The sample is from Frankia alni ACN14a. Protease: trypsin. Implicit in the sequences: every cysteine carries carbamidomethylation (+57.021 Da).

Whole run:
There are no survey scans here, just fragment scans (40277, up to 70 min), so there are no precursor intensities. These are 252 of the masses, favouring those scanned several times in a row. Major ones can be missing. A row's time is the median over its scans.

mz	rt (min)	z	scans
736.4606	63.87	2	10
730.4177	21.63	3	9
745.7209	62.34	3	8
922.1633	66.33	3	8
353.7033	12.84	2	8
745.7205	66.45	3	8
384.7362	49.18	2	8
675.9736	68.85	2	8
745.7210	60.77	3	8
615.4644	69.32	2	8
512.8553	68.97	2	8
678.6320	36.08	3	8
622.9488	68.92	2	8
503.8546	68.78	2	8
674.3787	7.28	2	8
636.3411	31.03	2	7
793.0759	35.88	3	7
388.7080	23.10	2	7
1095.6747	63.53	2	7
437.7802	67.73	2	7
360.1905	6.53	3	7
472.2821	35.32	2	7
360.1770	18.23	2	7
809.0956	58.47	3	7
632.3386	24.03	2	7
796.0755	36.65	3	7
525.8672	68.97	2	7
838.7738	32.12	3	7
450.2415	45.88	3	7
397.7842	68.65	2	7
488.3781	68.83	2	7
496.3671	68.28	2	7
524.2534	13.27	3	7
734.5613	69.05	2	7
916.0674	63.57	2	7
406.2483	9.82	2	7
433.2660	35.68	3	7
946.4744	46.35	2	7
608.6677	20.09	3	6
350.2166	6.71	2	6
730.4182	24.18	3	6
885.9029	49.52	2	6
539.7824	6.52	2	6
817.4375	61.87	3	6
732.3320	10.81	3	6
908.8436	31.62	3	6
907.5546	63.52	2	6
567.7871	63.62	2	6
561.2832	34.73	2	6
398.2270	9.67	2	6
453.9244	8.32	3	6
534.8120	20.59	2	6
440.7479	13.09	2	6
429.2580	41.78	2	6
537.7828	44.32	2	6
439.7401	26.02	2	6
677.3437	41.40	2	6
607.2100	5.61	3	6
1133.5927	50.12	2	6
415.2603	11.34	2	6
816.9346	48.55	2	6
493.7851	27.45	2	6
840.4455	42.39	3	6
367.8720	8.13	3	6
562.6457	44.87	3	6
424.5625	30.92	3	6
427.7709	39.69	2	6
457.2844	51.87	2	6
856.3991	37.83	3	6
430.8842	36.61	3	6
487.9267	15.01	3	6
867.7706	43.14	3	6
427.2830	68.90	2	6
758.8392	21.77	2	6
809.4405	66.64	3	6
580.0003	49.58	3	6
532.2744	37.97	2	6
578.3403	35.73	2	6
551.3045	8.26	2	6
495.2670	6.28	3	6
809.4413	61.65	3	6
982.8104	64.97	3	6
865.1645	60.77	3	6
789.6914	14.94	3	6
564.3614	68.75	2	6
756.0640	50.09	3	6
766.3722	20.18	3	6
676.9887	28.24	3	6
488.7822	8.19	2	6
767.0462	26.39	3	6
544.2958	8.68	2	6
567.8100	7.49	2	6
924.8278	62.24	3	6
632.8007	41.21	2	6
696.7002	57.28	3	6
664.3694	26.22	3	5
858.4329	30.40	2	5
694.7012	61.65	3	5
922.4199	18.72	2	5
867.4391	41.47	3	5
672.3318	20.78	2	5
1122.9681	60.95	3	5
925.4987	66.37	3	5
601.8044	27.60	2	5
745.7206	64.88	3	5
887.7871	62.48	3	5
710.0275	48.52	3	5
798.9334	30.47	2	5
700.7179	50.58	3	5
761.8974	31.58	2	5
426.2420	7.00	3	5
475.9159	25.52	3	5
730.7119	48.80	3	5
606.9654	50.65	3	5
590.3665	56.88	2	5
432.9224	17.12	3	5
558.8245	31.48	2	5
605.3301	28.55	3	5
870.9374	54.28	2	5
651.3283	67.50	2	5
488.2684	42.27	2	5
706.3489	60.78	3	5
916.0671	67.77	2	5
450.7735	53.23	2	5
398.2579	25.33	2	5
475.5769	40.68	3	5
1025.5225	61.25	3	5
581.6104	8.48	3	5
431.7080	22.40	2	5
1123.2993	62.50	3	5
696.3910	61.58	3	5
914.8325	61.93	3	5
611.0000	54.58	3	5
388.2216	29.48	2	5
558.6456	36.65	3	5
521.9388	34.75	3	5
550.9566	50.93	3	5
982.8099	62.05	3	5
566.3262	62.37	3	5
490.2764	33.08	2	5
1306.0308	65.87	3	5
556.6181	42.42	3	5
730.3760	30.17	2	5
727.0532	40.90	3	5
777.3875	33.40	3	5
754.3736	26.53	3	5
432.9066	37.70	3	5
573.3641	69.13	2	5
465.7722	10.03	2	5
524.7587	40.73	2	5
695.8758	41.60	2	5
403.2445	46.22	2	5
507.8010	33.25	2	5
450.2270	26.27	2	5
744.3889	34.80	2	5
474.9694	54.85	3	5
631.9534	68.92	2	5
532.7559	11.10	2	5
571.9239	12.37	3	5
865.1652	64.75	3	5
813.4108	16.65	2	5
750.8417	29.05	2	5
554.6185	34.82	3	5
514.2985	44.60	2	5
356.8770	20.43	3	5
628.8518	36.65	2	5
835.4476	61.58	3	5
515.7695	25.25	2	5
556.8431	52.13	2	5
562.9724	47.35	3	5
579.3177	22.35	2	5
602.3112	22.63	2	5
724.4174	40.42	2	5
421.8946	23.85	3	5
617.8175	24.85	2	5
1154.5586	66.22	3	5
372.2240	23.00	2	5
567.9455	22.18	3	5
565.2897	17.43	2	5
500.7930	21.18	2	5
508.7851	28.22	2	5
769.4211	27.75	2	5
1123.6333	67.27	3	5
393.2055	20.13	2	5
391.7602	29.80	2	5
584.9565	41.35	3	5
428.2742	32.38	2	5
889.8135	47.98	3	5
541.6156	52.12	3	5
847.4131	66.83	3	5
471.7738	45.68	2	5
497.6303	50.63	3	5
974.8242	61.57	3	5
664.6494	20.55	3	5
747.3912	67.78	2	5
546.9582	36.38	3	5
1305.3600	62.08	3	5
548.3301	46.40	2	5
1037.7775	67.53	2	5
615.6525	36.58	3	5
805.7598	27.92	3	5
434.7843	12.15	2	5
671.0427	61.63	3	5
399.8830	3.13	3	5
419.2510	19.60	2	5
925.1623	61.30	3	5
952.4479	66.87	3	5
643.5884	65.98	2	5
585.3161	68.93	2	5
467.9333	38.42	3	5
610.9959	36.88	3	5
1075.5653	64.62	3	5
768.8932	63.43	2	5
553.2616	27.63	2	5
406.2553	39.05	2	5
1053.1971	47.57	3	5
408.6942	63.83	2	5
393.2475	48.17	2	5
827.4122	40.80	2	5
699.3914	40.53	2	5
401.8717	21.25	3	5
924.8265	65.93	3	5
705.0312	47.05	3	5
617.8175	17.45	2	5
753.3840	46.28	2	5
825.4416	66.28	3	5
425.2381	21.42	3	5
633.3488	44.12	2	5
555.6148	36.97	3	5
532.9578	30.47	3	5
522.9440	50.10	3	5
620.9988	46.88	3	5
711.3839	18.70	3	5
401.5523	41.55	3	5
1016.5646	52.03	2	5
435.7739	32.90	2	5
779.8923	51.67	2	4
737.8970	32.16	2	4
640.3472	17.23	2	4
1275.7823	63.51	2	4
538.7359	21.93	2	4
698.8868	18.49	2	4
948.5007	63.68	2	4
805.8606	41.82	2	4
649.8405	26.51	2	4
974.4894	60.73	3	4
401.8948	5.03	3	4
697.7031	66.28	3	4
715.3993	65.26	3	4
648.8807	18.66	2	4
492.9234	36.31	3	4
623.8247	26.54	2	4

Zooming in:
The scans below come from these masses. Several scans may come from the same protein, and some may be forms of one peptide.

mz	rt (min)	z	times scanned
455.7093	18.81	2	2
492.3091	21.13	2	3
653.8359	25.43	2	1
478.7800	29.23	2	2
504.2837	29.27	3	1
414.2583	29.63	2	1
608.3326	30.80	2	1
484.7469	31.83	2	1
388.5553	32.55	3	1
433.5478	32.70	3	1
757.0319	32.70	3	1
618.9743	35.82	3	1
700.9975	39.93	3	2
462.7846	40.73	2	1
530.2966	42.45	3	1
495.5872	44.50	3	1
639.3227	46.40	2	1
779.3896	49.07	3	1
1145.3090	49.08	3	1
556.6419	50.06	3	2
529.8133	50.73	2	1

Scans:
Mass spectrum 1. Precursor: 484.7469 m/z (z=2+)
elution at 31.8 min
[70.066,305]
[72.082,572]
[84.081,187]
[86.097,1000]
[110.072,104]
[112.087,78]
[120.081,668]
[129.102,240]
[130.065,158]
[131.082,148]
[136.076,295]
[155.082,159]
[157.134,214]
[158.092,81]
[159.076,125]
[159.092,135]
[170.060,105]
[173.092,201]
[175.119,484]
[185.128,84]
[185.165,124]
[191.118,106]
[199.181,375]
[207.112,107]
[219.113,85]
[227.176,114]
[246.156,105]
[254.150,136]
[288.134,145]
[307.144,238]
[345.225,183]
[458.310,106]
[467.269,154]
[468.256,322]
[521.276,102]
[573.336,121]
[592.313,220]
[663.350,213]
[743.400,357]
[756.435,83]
Sequences that fit:
#1 ASFAATLCK, 0.99
Assignments: y2 (307.144); y4 (521.276); y5 (592.313); y6 (663.350); b2 (159.076); y1-18 (129.102); b3-18 (288.134); a2 (131.082); Imm-K-17 (84.081); Imm-L/I (86.097); Imm-F (120.081)

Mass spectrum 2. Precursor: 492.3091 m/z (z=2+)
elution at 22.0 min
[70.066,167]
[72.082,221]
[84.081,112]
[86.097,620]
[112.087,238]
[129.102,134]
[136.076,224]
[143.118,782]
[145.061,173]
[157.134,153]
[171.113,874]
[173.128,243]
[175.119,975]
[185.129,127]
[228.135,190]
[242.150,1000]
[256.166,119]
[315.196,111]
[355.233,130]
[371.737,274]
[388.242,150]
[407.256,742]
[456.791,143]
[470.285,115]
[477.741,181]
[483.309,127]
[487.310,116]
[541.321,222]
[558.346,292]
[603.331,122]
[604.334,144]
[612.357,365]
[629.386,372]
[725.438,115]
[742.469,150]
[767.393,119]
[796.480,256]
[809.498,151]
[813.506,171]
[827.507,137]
Sequences that fit:
#1 AVALAAVGRR, 0.99
Assignments: y1 (175.119); y3 (388.242); y4 (487.310); y5 (558.346); y6 (629.386); y6^2+ (315.196); y7 (742.469); y7^2+ (371.737); y8 (813.506); y8^2+ (407.256); y9^2+ (456.791); b2 (171.113); b3 (242.150); b4 (355.233); b9 (809.498); y4-17 (470.285); y5-17 (541.321); y6-17 (612.357); y7-17 (725.438); y8-17 (796.480); a2 (143.118); internal AL-28 (157.134); internal AL (185.129); internal AVG (228.135); internal ALA (256.166); Imm-V (72.082); Imm-L/I (86.097); Imm-R-17 (112.087)

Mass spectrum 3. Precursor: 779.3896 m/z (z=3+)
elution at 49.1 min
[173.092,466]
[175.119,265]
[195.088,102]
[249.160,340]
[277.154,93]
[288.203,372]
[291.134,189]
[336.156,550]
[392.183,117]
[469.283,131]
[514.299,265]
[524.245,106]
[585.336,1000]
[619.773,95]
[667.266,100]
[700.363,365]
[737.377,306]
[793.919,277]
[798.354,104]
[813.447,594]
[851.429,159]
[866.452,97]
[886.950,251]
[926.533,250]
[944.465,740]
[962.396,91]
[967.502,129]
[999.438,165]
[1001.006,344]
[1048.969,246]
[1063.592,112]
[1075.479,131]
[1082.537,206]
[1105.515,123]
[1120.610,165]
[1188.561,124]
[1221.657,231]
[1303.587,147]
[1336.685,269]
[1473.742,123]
Sequences that fit:
#1 TAYIDADLHDTGHILDAPELR, 0.99
Assignments: y1 (175.119); y2 (288.203); y4 (514.299); y5 (585.336); y6 (700.363); y7 (813.447); y8 (926.533); y9 (1063.592); y10 (1120.610); y11 (1221.657); y12 (1336.685); y13 (1473.742); y13^2+ (737.377); y14^2+ (793.919); y15^2+ (851.429); y16^2+ (886.950); y17^2+ (944.465); y18^2+ (1001.006); y19^2+ (1082.537); b2 (173.092); b3 (336.156); internal GH (195.088); internal YI-28 (249.160); internal YI (277.154); internal YID (392.183)

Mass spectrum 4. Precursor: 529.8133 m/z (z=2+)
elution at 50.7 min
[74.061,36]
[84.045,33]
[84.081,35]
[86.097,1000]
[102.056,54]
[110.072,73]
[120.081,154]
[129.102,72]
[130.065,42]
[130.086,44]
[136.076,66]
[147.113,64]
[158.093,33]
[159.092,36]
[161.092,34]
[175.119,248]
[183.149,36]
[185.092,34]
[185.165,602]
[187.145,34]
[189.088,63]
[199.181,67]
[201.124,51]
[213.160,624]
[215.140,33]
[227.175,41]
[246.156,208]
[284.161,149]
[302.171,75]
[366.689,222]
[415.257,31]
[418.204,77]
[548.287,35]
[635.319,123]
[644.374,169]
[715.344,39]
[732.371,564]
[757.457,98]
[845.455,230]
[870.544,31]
Sequences that fit:
#1 TSLLILGDAR, 0.99
Assignments: y1 (175.119); y2 (246.156); y4 (418.204); y6 (644.374); y7 (757.457); y8 (870.544); b2 (189.088); b3 (302.171); b4 (415.257); y1-17 (158.093); b3-18 (284.161); a1 (74.061); a2 (161.092); Imm-L/I (86.097)

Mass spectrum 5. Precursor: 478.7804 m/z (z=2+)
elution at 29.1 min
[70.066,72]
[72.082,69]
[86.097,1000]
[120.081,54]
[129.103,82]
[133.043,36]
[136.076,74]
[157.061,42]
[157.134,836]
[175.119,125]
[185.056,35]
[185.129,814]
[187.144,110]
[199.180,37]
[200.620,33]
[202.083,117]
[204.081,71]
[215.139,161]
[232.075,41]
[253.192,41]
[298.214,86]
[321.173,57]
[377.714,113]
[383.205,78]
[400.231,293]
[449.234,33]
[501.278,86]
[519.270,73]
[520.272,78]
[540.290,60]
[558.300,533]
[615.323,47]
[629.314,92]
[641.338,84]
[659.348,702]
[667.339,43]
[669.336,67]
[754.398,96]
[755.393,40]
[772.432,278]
Sequences that fit:
#1 ALLTGTPAGR, 0.99
Assignments: y1 (175.119); y4 (400.231); y5 (501.278); y6 (558.300); y7 (659.348); y8 (772.432); b2 (185.129); b3 (298.214); y4-17 (383.205); y6-18 (540.290); y7-18 (641.338); y7-18^2+ (321.173); y8-18^2+ (377.714); a2 (157.134); internal LT-28 (187.144); internal LT (215.139); Imm-P (70.066); Imm-L/I (86.097)

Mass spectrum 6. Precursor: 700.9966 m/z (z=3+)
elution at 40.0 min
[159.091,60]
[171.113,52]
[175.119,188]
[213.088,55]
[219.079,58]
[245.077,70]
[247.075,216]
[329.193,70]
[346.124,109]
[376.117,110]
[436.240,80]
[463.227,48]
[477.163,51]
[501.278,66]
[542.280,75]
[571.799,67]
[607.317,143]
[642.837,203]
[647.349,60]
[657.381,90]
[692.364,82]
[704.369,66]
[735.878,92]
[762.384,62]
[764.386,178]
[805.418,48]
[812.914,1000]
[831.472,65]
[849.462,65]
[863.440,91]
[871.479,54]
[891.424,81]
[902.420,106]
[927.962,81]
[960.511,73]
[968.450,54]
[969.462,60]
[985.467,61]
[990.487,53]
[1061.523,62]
Sequences that fit:
#1 MDETPGWAAGVDVDRPSAAR, 0.99
Assignments: y1 (175.119); y5 (501.278); y6 (657.381); y6^2+ (329.193); y8 (871.479); y8^2+ (436.240); y11^2+ (571.799); y12^2+ (607.317); y13^2+ (642.837); y14^2+ (735.878); y15^2+ (764.386); y16^2+ (812.914); y17^2+ (863.440); y18^2+ (927.962); y19^2+ (985.467); b2 (247.075); b3 (376.117); b4 (477.163); a2 (219.079); internal DE (245.077); internal DET (346.124); Imm-W (159.091)

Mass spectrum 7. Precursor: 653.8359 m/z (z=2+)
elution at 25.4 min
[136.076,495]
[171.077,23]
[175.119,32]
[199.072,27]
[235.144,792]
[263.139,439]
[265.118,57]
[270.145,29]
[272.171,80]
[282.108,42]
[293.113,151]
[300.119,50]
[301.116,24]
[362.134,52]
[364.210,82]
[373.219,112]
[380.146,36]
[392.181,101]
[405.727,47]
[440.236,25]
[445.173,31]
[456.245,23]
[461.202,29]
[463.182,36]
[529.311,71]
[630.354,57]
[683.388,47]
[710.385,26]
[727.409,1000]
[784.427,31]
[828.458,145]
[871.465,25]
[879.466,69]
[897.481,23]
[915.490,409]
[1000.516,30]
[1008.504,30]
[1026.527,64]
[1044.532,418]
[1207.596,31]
Sequences that fit:
#1 VYESTPTGVTPR, 0.99
Assignments: y1 (175.119); y2 (272.171); y3 (373.219); y5 (529.311); y6 (630.354); y7 (727.409); y7^2+ (364.210); y8 (828.458); y9 (915.490); y10 (1044.532); y11 (1207.596); b2 (263.139); b3 (392.181); y7-17 (710.385); y8-18^2+ (405.727); y9-18 (897.481); y10-18 (1026.527); b4-18 (461.202); a2 (235.144); internal YE-28 (265.118); internal YE (293.113); internal YES-18 (362.134); internal YES (380.146); internal PTGVT (456.245); Imm-Y (136.076)

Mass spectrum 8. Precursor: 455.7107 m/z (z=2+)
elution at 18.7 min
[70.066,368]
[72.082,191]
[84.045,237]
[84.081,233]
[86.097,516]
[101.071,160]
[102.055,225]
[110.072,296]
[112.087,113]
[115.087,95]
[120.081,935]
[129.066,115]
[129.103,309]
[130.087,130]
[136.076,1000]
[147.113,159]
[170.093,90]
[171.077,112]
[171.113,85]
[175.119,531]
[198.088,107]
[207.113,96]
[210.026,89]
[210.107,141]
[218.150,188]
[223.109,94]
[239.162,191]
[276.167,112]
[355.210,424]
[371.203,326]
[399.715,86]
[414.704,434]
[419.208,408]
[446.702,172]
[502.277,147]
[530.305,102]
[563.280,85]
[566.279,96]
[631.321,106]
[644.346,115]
Sequences that fit: none found

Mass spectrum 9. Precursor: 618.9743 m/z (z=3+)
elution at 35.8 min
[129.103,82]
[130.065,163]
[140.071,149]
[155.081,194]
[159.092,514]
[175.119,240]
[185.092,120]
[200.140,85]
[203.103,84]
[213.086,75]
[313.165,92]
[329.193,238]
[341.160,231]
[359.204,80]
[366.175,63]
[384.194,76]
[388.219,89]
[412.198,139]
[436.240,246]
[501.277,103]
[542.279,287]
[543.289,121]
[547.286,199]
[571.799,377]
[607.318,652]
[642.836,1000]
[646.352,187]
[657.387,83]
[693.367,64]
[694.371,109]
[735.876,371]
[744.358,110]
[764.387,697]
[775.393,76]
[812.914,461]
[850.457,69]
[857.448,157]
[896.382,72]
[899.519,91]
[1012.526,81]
Compared with scan 6, this peptide measures about 246.07 Da lighter. Recurring here: scan 6's y6^2+, y8^2+, y11^2+, y12^2+, y13^2+, y14^2+, y15^2+ and y16^2+.
Sequences that fit:
#1 ETPGWAAGVDVDRPSAAR, 0.99
Assignments: y1 (175.119); y5 (501.277); y6^2+ (329.193); y8^2+ (436.240); y10^2+ (543.289); y11^2+ (571.799); y12^2+ (607.318); y13^2+ (642.836); y14^2+ (735.876); y15^2+ (764.387); y16^2+ (812.914); y16^3+ (542.279); b2-18 (213.086); a2 (203.103); internal PG (155.081); internal PS (185.092); internal PGW (341.160); internal PGWA (412.198); Imm-W (159.092)

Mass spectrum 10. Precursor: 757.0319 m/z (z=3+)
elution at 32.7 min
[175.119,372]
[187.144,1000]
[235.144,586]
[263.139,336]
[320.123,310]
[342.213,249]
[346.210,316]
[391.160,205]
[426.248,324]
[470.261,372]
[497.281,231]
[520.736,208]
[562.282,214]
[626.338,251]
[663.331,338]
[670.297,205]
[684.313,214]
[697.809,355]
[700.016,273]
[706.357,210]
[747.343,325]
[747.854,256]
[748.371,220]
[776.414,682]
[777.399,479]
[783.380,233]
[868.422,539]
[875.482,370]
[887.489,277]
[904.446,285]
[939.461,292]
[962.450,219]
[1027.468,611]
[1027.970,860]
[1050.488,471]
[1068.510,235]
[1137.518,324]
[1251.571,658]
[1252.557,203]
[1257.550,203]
Sequences that fit:
#1 GDFAAAHLTGDNSHVLTTDAQK, 0.99
Assignments: y3 (346.210); y5 (562.282); y6 (663.331); y7 (776.414); y8 (875.482); y17^2+ (904.446); b3 (320.123); b4 (391.160); b7 (670.297); b8 (783.380); b13 (1257.550); b14^2+ (697.809); b15^2+ (747.343); b19^2+ (962.450)
Another precursor seems to contribute: YVNSGSEATMDAIR [z=2] - y1 (175.119); b2 (263.139); y6 (706.357); y10 (1050.488); y11 (1137.518); y12 (1251.571)

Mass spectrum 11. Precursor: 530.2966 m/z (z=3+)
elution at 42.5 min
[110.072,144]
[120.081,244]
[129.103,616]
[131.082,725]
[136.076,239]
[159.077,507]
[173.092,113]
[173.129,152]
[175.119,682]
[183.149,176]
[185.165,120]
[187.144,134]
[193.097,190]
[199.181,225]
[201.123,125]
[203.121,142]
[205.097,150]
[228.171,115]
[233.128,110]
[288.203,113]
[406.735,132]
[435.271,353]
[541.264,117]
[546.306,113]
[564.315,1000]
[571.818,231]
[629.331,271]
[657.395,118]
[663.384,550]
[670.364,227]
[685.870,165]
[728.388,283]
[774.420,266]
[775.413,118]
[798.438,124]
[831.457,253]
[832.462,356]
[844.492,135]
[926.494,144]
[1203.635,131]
Sequences that fit:
#1 SAVKPLSDQVEFLR, 0.99
Assignments: y1 (175.119); y2 (288.203); y3 (435.271); y4 (564.315); y5 (663.384); y10 (1203.635); b2 (159.077); b8 (798.438); b9 (926.494); y4-18 (546.306); y6-17 (774.420); a2 (131.082); internal LS-28 (173.129); internal LS (201.123); internal VK (228.171); internal PLSDQ (541.264); Imm-F (120.081)

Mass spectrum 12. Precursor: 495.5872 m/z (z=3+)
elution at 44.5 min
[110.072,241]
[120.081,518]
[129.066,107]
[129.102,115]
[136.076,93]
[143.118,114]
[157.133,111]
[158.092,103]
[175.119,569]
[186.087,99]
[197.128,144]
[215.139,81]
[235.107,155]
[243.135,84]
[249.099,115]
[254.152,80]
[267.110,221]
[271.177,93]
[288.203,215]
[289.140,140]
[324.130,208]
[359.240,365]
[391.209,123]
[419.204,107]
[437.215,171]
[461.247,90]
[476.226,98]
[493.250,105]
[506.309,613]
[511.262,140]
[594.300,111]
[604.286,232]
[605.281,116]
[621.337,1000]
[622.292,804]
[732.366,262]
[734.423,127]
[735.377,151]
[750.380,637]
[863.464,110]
Sequences that fit:
#1 EHGIGQIEDFAIR, 0.99
Assignments: y1 (175.119); y2 (288.203); y3 (359.240); y4 (506.309); y5 (621.337); y6 (750.380); y7 (863.464); b2 (267.110); b3 (324.130); b4 (437.215); b6 (622.292); b7 (735.377); y1-17 (158.092); y2-17 (271.177); y6-18 (732.366); b2-18 (249.099); b4-18 (419.204); b5-18 (476.226); b6-18 (604.286); a6 (594.300); internal GQ (186.087); internal IE-28 (215.139); internal IE (243.135); Imm-H (110.072); Imm-F (120.081)

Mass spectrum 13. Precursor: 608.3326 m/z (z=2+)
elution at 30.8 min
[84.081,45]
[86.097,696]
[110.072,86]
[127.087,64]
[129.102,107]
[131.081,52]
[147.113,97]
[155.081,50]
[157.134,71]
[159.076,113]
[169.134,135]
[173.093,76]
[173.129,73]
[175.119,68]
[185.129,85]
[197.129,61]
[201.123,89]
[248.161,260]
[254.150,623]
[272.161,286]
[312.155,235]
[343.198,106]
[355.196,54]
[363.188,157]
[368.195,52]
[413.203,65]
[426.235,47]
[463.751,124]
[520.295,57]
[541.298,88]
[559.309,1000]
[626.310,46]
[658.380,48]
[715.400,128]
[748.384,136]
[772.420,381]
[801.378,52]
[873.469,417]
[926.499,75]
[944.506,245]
Sequences that fit:
#1 ASLATGGVPVDTK, 0.99
Assignments: y1 (147.113); y2 (248.161); y3 (363.188); y5 (559.309); y6 (658.380); y7 (715.400); y8 (772.420); y9 (873.469); y10 (944.506); b2 (159.076); b3 (272.161); b4 (343.198); y1-18 (129.102); y5-18 (541.298); y10-18 (926.499); y10-18^2+ (463.751); y11-18^2+ (520.295); b3-18 (254.150); b5-18 (426.235); a2 (131.081); internal AT-18 (155.081); internal LA-28 (157.134); internal VP-28 (169.134); internal AT (173.093); internal SL-28 (173.129); internal LA (185.129); internal VP (197.129); internal SL (201.123); internal PVD (312.155); internal PVDT (413.203); Imm-K-17 (84.081); Imm-L/I (86.097)

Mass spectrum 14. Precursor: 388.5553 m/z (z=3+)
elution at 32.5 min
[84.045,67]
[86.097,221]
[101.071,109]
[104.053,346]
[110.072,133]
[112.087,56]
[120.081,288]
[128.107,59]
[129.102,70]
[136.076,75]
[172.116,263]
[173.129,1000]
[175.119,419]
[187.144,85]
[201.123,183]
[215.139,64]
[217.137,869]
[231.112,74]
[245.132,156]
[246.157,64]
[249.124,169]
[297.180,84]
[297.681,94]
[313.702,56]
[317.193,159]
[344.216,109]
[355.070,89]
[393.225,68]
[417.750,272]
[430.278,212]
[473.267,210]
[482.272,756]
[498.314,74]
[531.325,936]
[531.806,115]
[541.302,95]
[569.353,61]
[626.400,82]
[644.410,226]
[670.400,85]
Sequences that fit:
#1 TVEFTAALRR, 0.99
Assignments: y1 (175.119); y6^2+ (344.216); y7^2+ (417.750); y8^2+ (482.272); y9^2+ (531.806); b2 (201.123); y4-17 (498.314); y5-17 (569.353); y6-17 (670.400); y8-18^2+ (473.267); a2 (173.129); internal FT-18 (231.112); internal FT (249.124); Imm-E-18 (84.045); Imm-L/I (86.097); Imm-R-17 (112.087); Imm-F (120.081)

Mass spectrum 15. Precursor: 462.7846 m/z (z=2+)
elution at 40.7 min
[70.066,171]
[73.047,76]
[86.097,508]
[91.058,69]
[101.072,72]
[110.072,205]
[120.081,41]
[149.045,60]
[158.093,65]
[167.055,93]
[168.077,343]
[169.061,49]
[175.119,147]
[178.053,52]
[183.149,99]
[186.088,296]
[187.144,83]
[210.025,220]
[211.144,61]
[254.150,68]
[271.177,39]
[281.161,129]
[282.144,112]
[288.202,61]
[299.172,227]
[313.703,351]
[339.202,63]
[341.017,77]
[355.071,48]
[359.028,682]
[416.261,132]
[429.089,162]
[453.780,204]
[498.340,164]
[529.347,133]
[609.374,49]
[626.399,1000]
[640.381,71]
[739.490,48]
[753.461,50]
Sequences that fit:
#1 QGIPLQLR, 0.99
Assignments: y1 (175.119); y2 (288.202); y3 (416.261); y4 (529.347); y5 (626.399); y5^2+ (313.703); y6 (739.490); b2 (186.088); b3 (299.172); y5-17 (609.374); b2-18 (168.077); b2-17 (169.061); b3-18 (281.161); b3-17 (282.144); a1 (101.072); a2 (158.093); a3 (271.177); parent-18^2+ (453.780); internal IP-28 (183.149); internal IP (211.144); internal PLQ (339.202); Imm-P (70.066); Imm-L/I (86.097)

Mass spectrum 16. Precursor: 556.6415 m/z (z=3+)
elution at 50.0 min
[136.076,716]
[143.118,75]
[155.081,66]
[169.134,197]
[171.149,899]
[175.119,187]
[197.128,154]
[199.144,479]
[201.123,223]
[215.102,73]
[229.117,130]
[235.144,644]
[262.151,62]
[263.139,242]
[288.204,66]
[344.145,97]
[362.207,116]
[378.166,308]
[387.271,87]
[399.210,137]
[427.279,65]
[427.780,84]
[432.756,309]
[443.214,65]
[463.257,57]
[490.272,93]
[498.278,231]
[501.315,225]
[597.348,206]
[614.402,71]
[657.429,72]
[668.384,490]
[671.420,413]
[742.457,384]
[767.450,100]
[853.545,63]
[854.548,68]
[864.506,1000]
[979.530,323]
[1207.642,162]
Sequences that fit:
#1 VVYVDIDPVAVVHSR, 0.99
Assignments: y1 (175.119); y2 (262.151); y3 (399.210); y4 (498.278); y5 (597.348); y6 (668.384); y7 (767.450); y8 (864.506); y8^2+ (432.756); y9 (979.530); y9^2+ (490.272); y11 (1207.642); b2 (199.144); b3 (362.207); a2 (171.149); internal PV-28 (169.134); internal PV (197.128); internal DI-28 (201.123); internal VD (215.102); internal DI (229.117); internal VY-28 (235.144); internal VY (263.139); internal DID (344.145); internal YVD (378.166); internal VDID (443.214); Imm-Y (136.076)

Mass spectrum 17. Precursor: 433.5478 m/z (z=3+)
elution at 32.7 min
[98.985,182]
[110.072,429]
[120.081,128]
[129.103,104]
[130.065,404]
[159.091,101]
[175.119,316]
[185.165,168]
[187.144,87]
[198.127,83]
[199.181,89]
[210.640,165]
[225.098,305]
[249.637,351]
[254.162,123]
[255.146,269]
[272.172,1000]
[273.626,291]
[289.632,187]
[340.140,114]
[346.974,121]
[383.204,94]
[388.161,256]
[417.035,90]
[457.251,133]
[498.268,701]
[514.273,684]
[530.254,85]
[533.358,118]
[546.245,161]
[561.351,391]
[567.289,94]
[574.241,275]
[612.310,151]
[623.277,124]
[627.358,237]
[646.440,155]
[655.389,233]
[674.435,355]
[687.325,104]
Sequences that fit:
#1 HSYWLNPEPR, 0.99
Assignments: y1 (175.119); y2 (272.172); y4 (498.268); y4^2+ (249.637); y5 (612.310); b2 (225.098); b3 (388.161); b4 (574.241); b5 (687.325); y2-18 (254.162); y2-17 (255.146); y3-18 (383.204); a4 (546.245); Imm-H (110.072); Imm-W (159.091)

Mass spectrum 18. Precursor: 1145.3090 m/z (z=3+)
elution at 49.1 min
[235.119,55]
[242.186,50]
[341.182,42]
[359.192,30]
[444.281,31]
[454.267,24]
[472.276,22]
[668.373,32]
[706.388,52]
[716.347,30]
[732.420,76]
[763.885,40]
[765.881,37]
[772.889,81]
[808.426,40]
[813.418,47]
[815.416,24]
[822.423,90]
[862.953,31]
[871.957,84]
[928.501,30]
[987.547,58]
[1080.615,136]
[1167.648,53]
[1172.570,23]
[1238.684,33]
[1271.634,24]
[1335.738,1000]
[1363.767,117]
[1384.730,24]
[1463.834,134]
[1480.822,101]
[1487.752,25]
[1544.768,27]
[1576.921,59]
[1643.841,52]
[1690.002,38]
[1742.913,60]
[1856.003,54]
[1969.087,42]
Sequences that fit: no peptide assigned
Several fragments fit a peptide of similar m/z: IGSTIPHPVQGEEAAGVVLLKPASPGTGVIAGGPVR [z=3] - b4 (359.192); b5 (472.276); b7 (706.388); y12 (1080.615); y13 (1167.648); y14 (1238.684); y15 (1335.738); y16 (1463.834); b15 (1487.752); b16 (1544.768); y17 (1576.921); b17 (1643.841); y18 (1690.002); b18 (1742.913); b20 (1969.087)

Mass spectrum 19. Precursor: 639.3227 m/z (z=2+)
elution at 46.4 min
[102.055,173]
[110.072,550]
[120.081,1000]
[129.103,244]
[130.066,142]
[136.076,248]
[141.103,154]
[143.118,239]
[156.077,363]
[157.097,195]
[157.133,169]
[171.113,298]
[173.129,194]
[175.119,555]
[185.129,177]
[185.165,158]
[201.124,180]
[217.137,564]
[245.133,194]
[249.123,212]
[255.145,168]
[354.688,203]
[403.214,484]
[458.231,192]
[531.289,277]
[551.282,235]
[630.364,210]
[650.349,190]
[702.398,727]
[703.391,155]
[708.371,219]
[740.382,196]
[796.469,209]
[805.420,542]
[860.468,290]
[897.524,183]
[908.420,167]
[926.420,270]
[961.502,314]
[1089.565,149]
Sequences that fit:
#1 EFEELVGAEVR, 0.45
Assignments: y1 (175.119); y5 (531.289); y6 (630.364); a1 (102.055); a2 (249.123); Imm-F (120.081)

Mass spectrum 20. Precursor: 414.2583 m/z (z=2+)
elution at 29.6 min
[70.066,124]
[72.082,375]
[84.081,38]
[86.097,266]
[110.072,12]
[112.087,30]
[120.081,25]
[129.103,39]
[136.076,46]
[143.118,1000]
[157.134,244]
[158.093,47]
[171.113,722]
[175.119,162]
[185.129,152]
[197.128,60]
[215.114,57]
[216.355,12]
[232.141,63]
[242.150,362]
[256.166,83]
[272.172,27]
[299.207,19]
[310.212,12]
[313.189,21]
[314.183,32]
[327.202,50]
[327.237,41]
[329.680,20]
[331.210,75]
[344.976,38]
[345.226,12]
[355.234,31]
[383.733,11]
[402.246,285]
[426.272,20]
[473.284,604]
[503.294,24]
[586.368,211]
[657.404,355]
Against scan 2, the neutral mass is about 156.10 Da lighter. Shared peaks include scan 2's b2, b3, b4 and y1. Moved by the same mass: scan 2's y3 to 232.141 (y2 here), y4 to 331.210 (y3 here), y5 to 402.246 (y4 here), y6 to 473.284 (y5 here), y7 to 586.368 (y6 here).
Sequences that fit:
#1 AVALAAVGR, 0.99
Assignments: y1 (175.119); y2 (232.141); y3 (331.210); y4 (402.246); y5 (473.284); y6 (586.368); y7 (657.404); b2 (171.113); b3 (242.150); b4 (355.234); b5 (426.272); y1-17 (158.093); y2-17 (215.114); y3-17 (314.183); a2 (143.118); a4 (327.237); internal AL-28 (157.134); internal AL (185.129); internal ALA (256.166); internal ALAA (327.202); Imm-V (72.082); Imm-L/I (86.097); Imm-R-17 (112.087)

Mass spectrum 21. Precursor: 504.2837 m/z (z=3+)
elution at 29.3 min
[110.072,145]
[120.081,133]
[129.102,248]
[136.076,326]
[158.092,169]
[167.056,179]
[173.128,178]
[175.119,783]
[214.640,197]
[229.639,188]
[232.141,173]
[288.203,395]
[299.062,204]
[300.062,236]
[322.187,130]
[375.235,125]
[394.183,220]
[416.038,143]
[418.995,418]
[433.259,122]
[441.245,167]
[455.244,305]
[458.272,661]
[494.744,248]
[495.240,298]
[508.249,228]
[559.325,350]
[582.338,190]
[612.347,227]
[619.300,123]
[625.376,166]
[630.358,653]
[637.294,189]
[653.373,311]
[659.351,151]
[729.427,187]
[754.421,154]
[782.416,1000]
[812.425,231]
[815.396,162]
Sequences that fit:
#1 LRTPGGAEVATPSVR, 0.99
Assignments: y1 (175.119); y4 (458.272); y4^2+ (229.639); y5 (559.325); y6 (630.358); y7 (729.427); b6 (582.338); b7 (653.373); b8 (782.416); b9^2+ (441.245); y1-17 (158.092); y6-18 (612.347); a7 (625.376); a8 (754.421)
Another precursor seems to contribute: YRIPESQEGEFR [z=3] - y2 (322.187); b3 (433.259); y4 (508.249); y5 (637.294); b5 (659.351)

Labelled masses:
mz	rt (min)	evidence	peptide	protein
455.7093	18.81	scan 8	unassigned	-
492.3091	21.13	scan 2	AVALAAVGRR	S-adenosyl methyltransferase (Q0RQ83)
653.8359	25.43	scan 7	VYESTPTGVTPR	S-adenosyl methyltransferase (Q0RQ83)
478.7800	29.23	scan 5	ALLTGTPAGR	Methyltransferase (Q0RQX3)
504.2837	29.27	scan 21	LRTPGGAEVATPSVR	Geranylgeranyl hydrogenase (Q0RRI8)
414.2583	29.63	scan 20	AVALAAVGR	S-adenosyl methyltransferase (Q0RQ83)
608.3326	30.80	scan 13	ASLATGGVPVDTK	VWA domain-containing protein (Q0RPF0)
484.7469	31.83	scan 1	ASFAATLCK	VWA domain-containing protein (Q0RPF0)
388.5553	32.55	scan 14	TVEFTAALRR	VWA domain-containing protein (Q0RPF0)
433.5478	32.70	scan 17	HSYWLNPEPR	VWA domain-containing protein (Q0RPF0)
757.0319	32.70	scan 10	GDFAAAHLTGDNSHVLTTDAQK	Uricase (Q0RH83)
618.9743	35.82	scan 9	ETPGWAAGVDVDRPSAAR	S-adenosyl methyltransferase (Q0RQ83)
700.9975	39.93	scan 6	MDETPGWAAGVDVDRPSAAR	S-adenosyl methyltransferase (Q0RQ83)
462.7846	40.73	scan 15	QGIPLQLR	Methyltransferase (Q0RQX3)
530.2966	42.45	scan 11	SAVKPLSDQVEFLR	VWA domain-containing protein (Q0RPF0)
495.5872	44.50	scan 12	EHGIGQIEDFAIR	Uricase (Q0RH83)
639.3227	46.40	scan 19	EFEELVGAEVR (only a guess)	VWA domain-containing protein (Q0RPF0), if the peptide is right
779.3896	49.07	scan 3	TAYIDADLHDTGHILDAPELR	Methyltransferase (Q0RQX3)
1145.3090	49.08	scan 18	unassigned	-
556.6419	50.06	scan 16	VVYVDIDPVAVVHSR	S-adenosyl methyltransferase (Q0RQ83)
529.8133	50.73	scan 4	TSLLILGDAR	VWA domain-containing protein (Q0RPF0)

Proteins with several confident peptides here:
- Scans 1, 4, 11, 13, 14 and 17: 6 peptides of VWA domain-containing protein (FRAAL1933, Q0RPF0). These scans cover residues 7-16, 46-54, 226-239, 283-295, 399-408 and 428-437 of its 476 residues. Scan 19 may belong here too.
- Scans 2, 6, 7, 9, 16 and 20: 6 peptides of S-adenosyl methyltransferase (FRAAL1638, Q0RQ83). These scans cover residues 1-20, 102-116, 208-219 and 263-272 of its 272 residues.
- Scans 3, 5 and 15: 3 peptides of Methyltransferase (FRAAL1391, Q0RQX3). These scans cover residues 97-127 and 194-201 of its 250 residues.
- Scans 10 and 12: 2 peptides of Uricase (FRAAL4508, Q0RH83). These scans cover residues 37-58 and 67-79 of its 294 residues.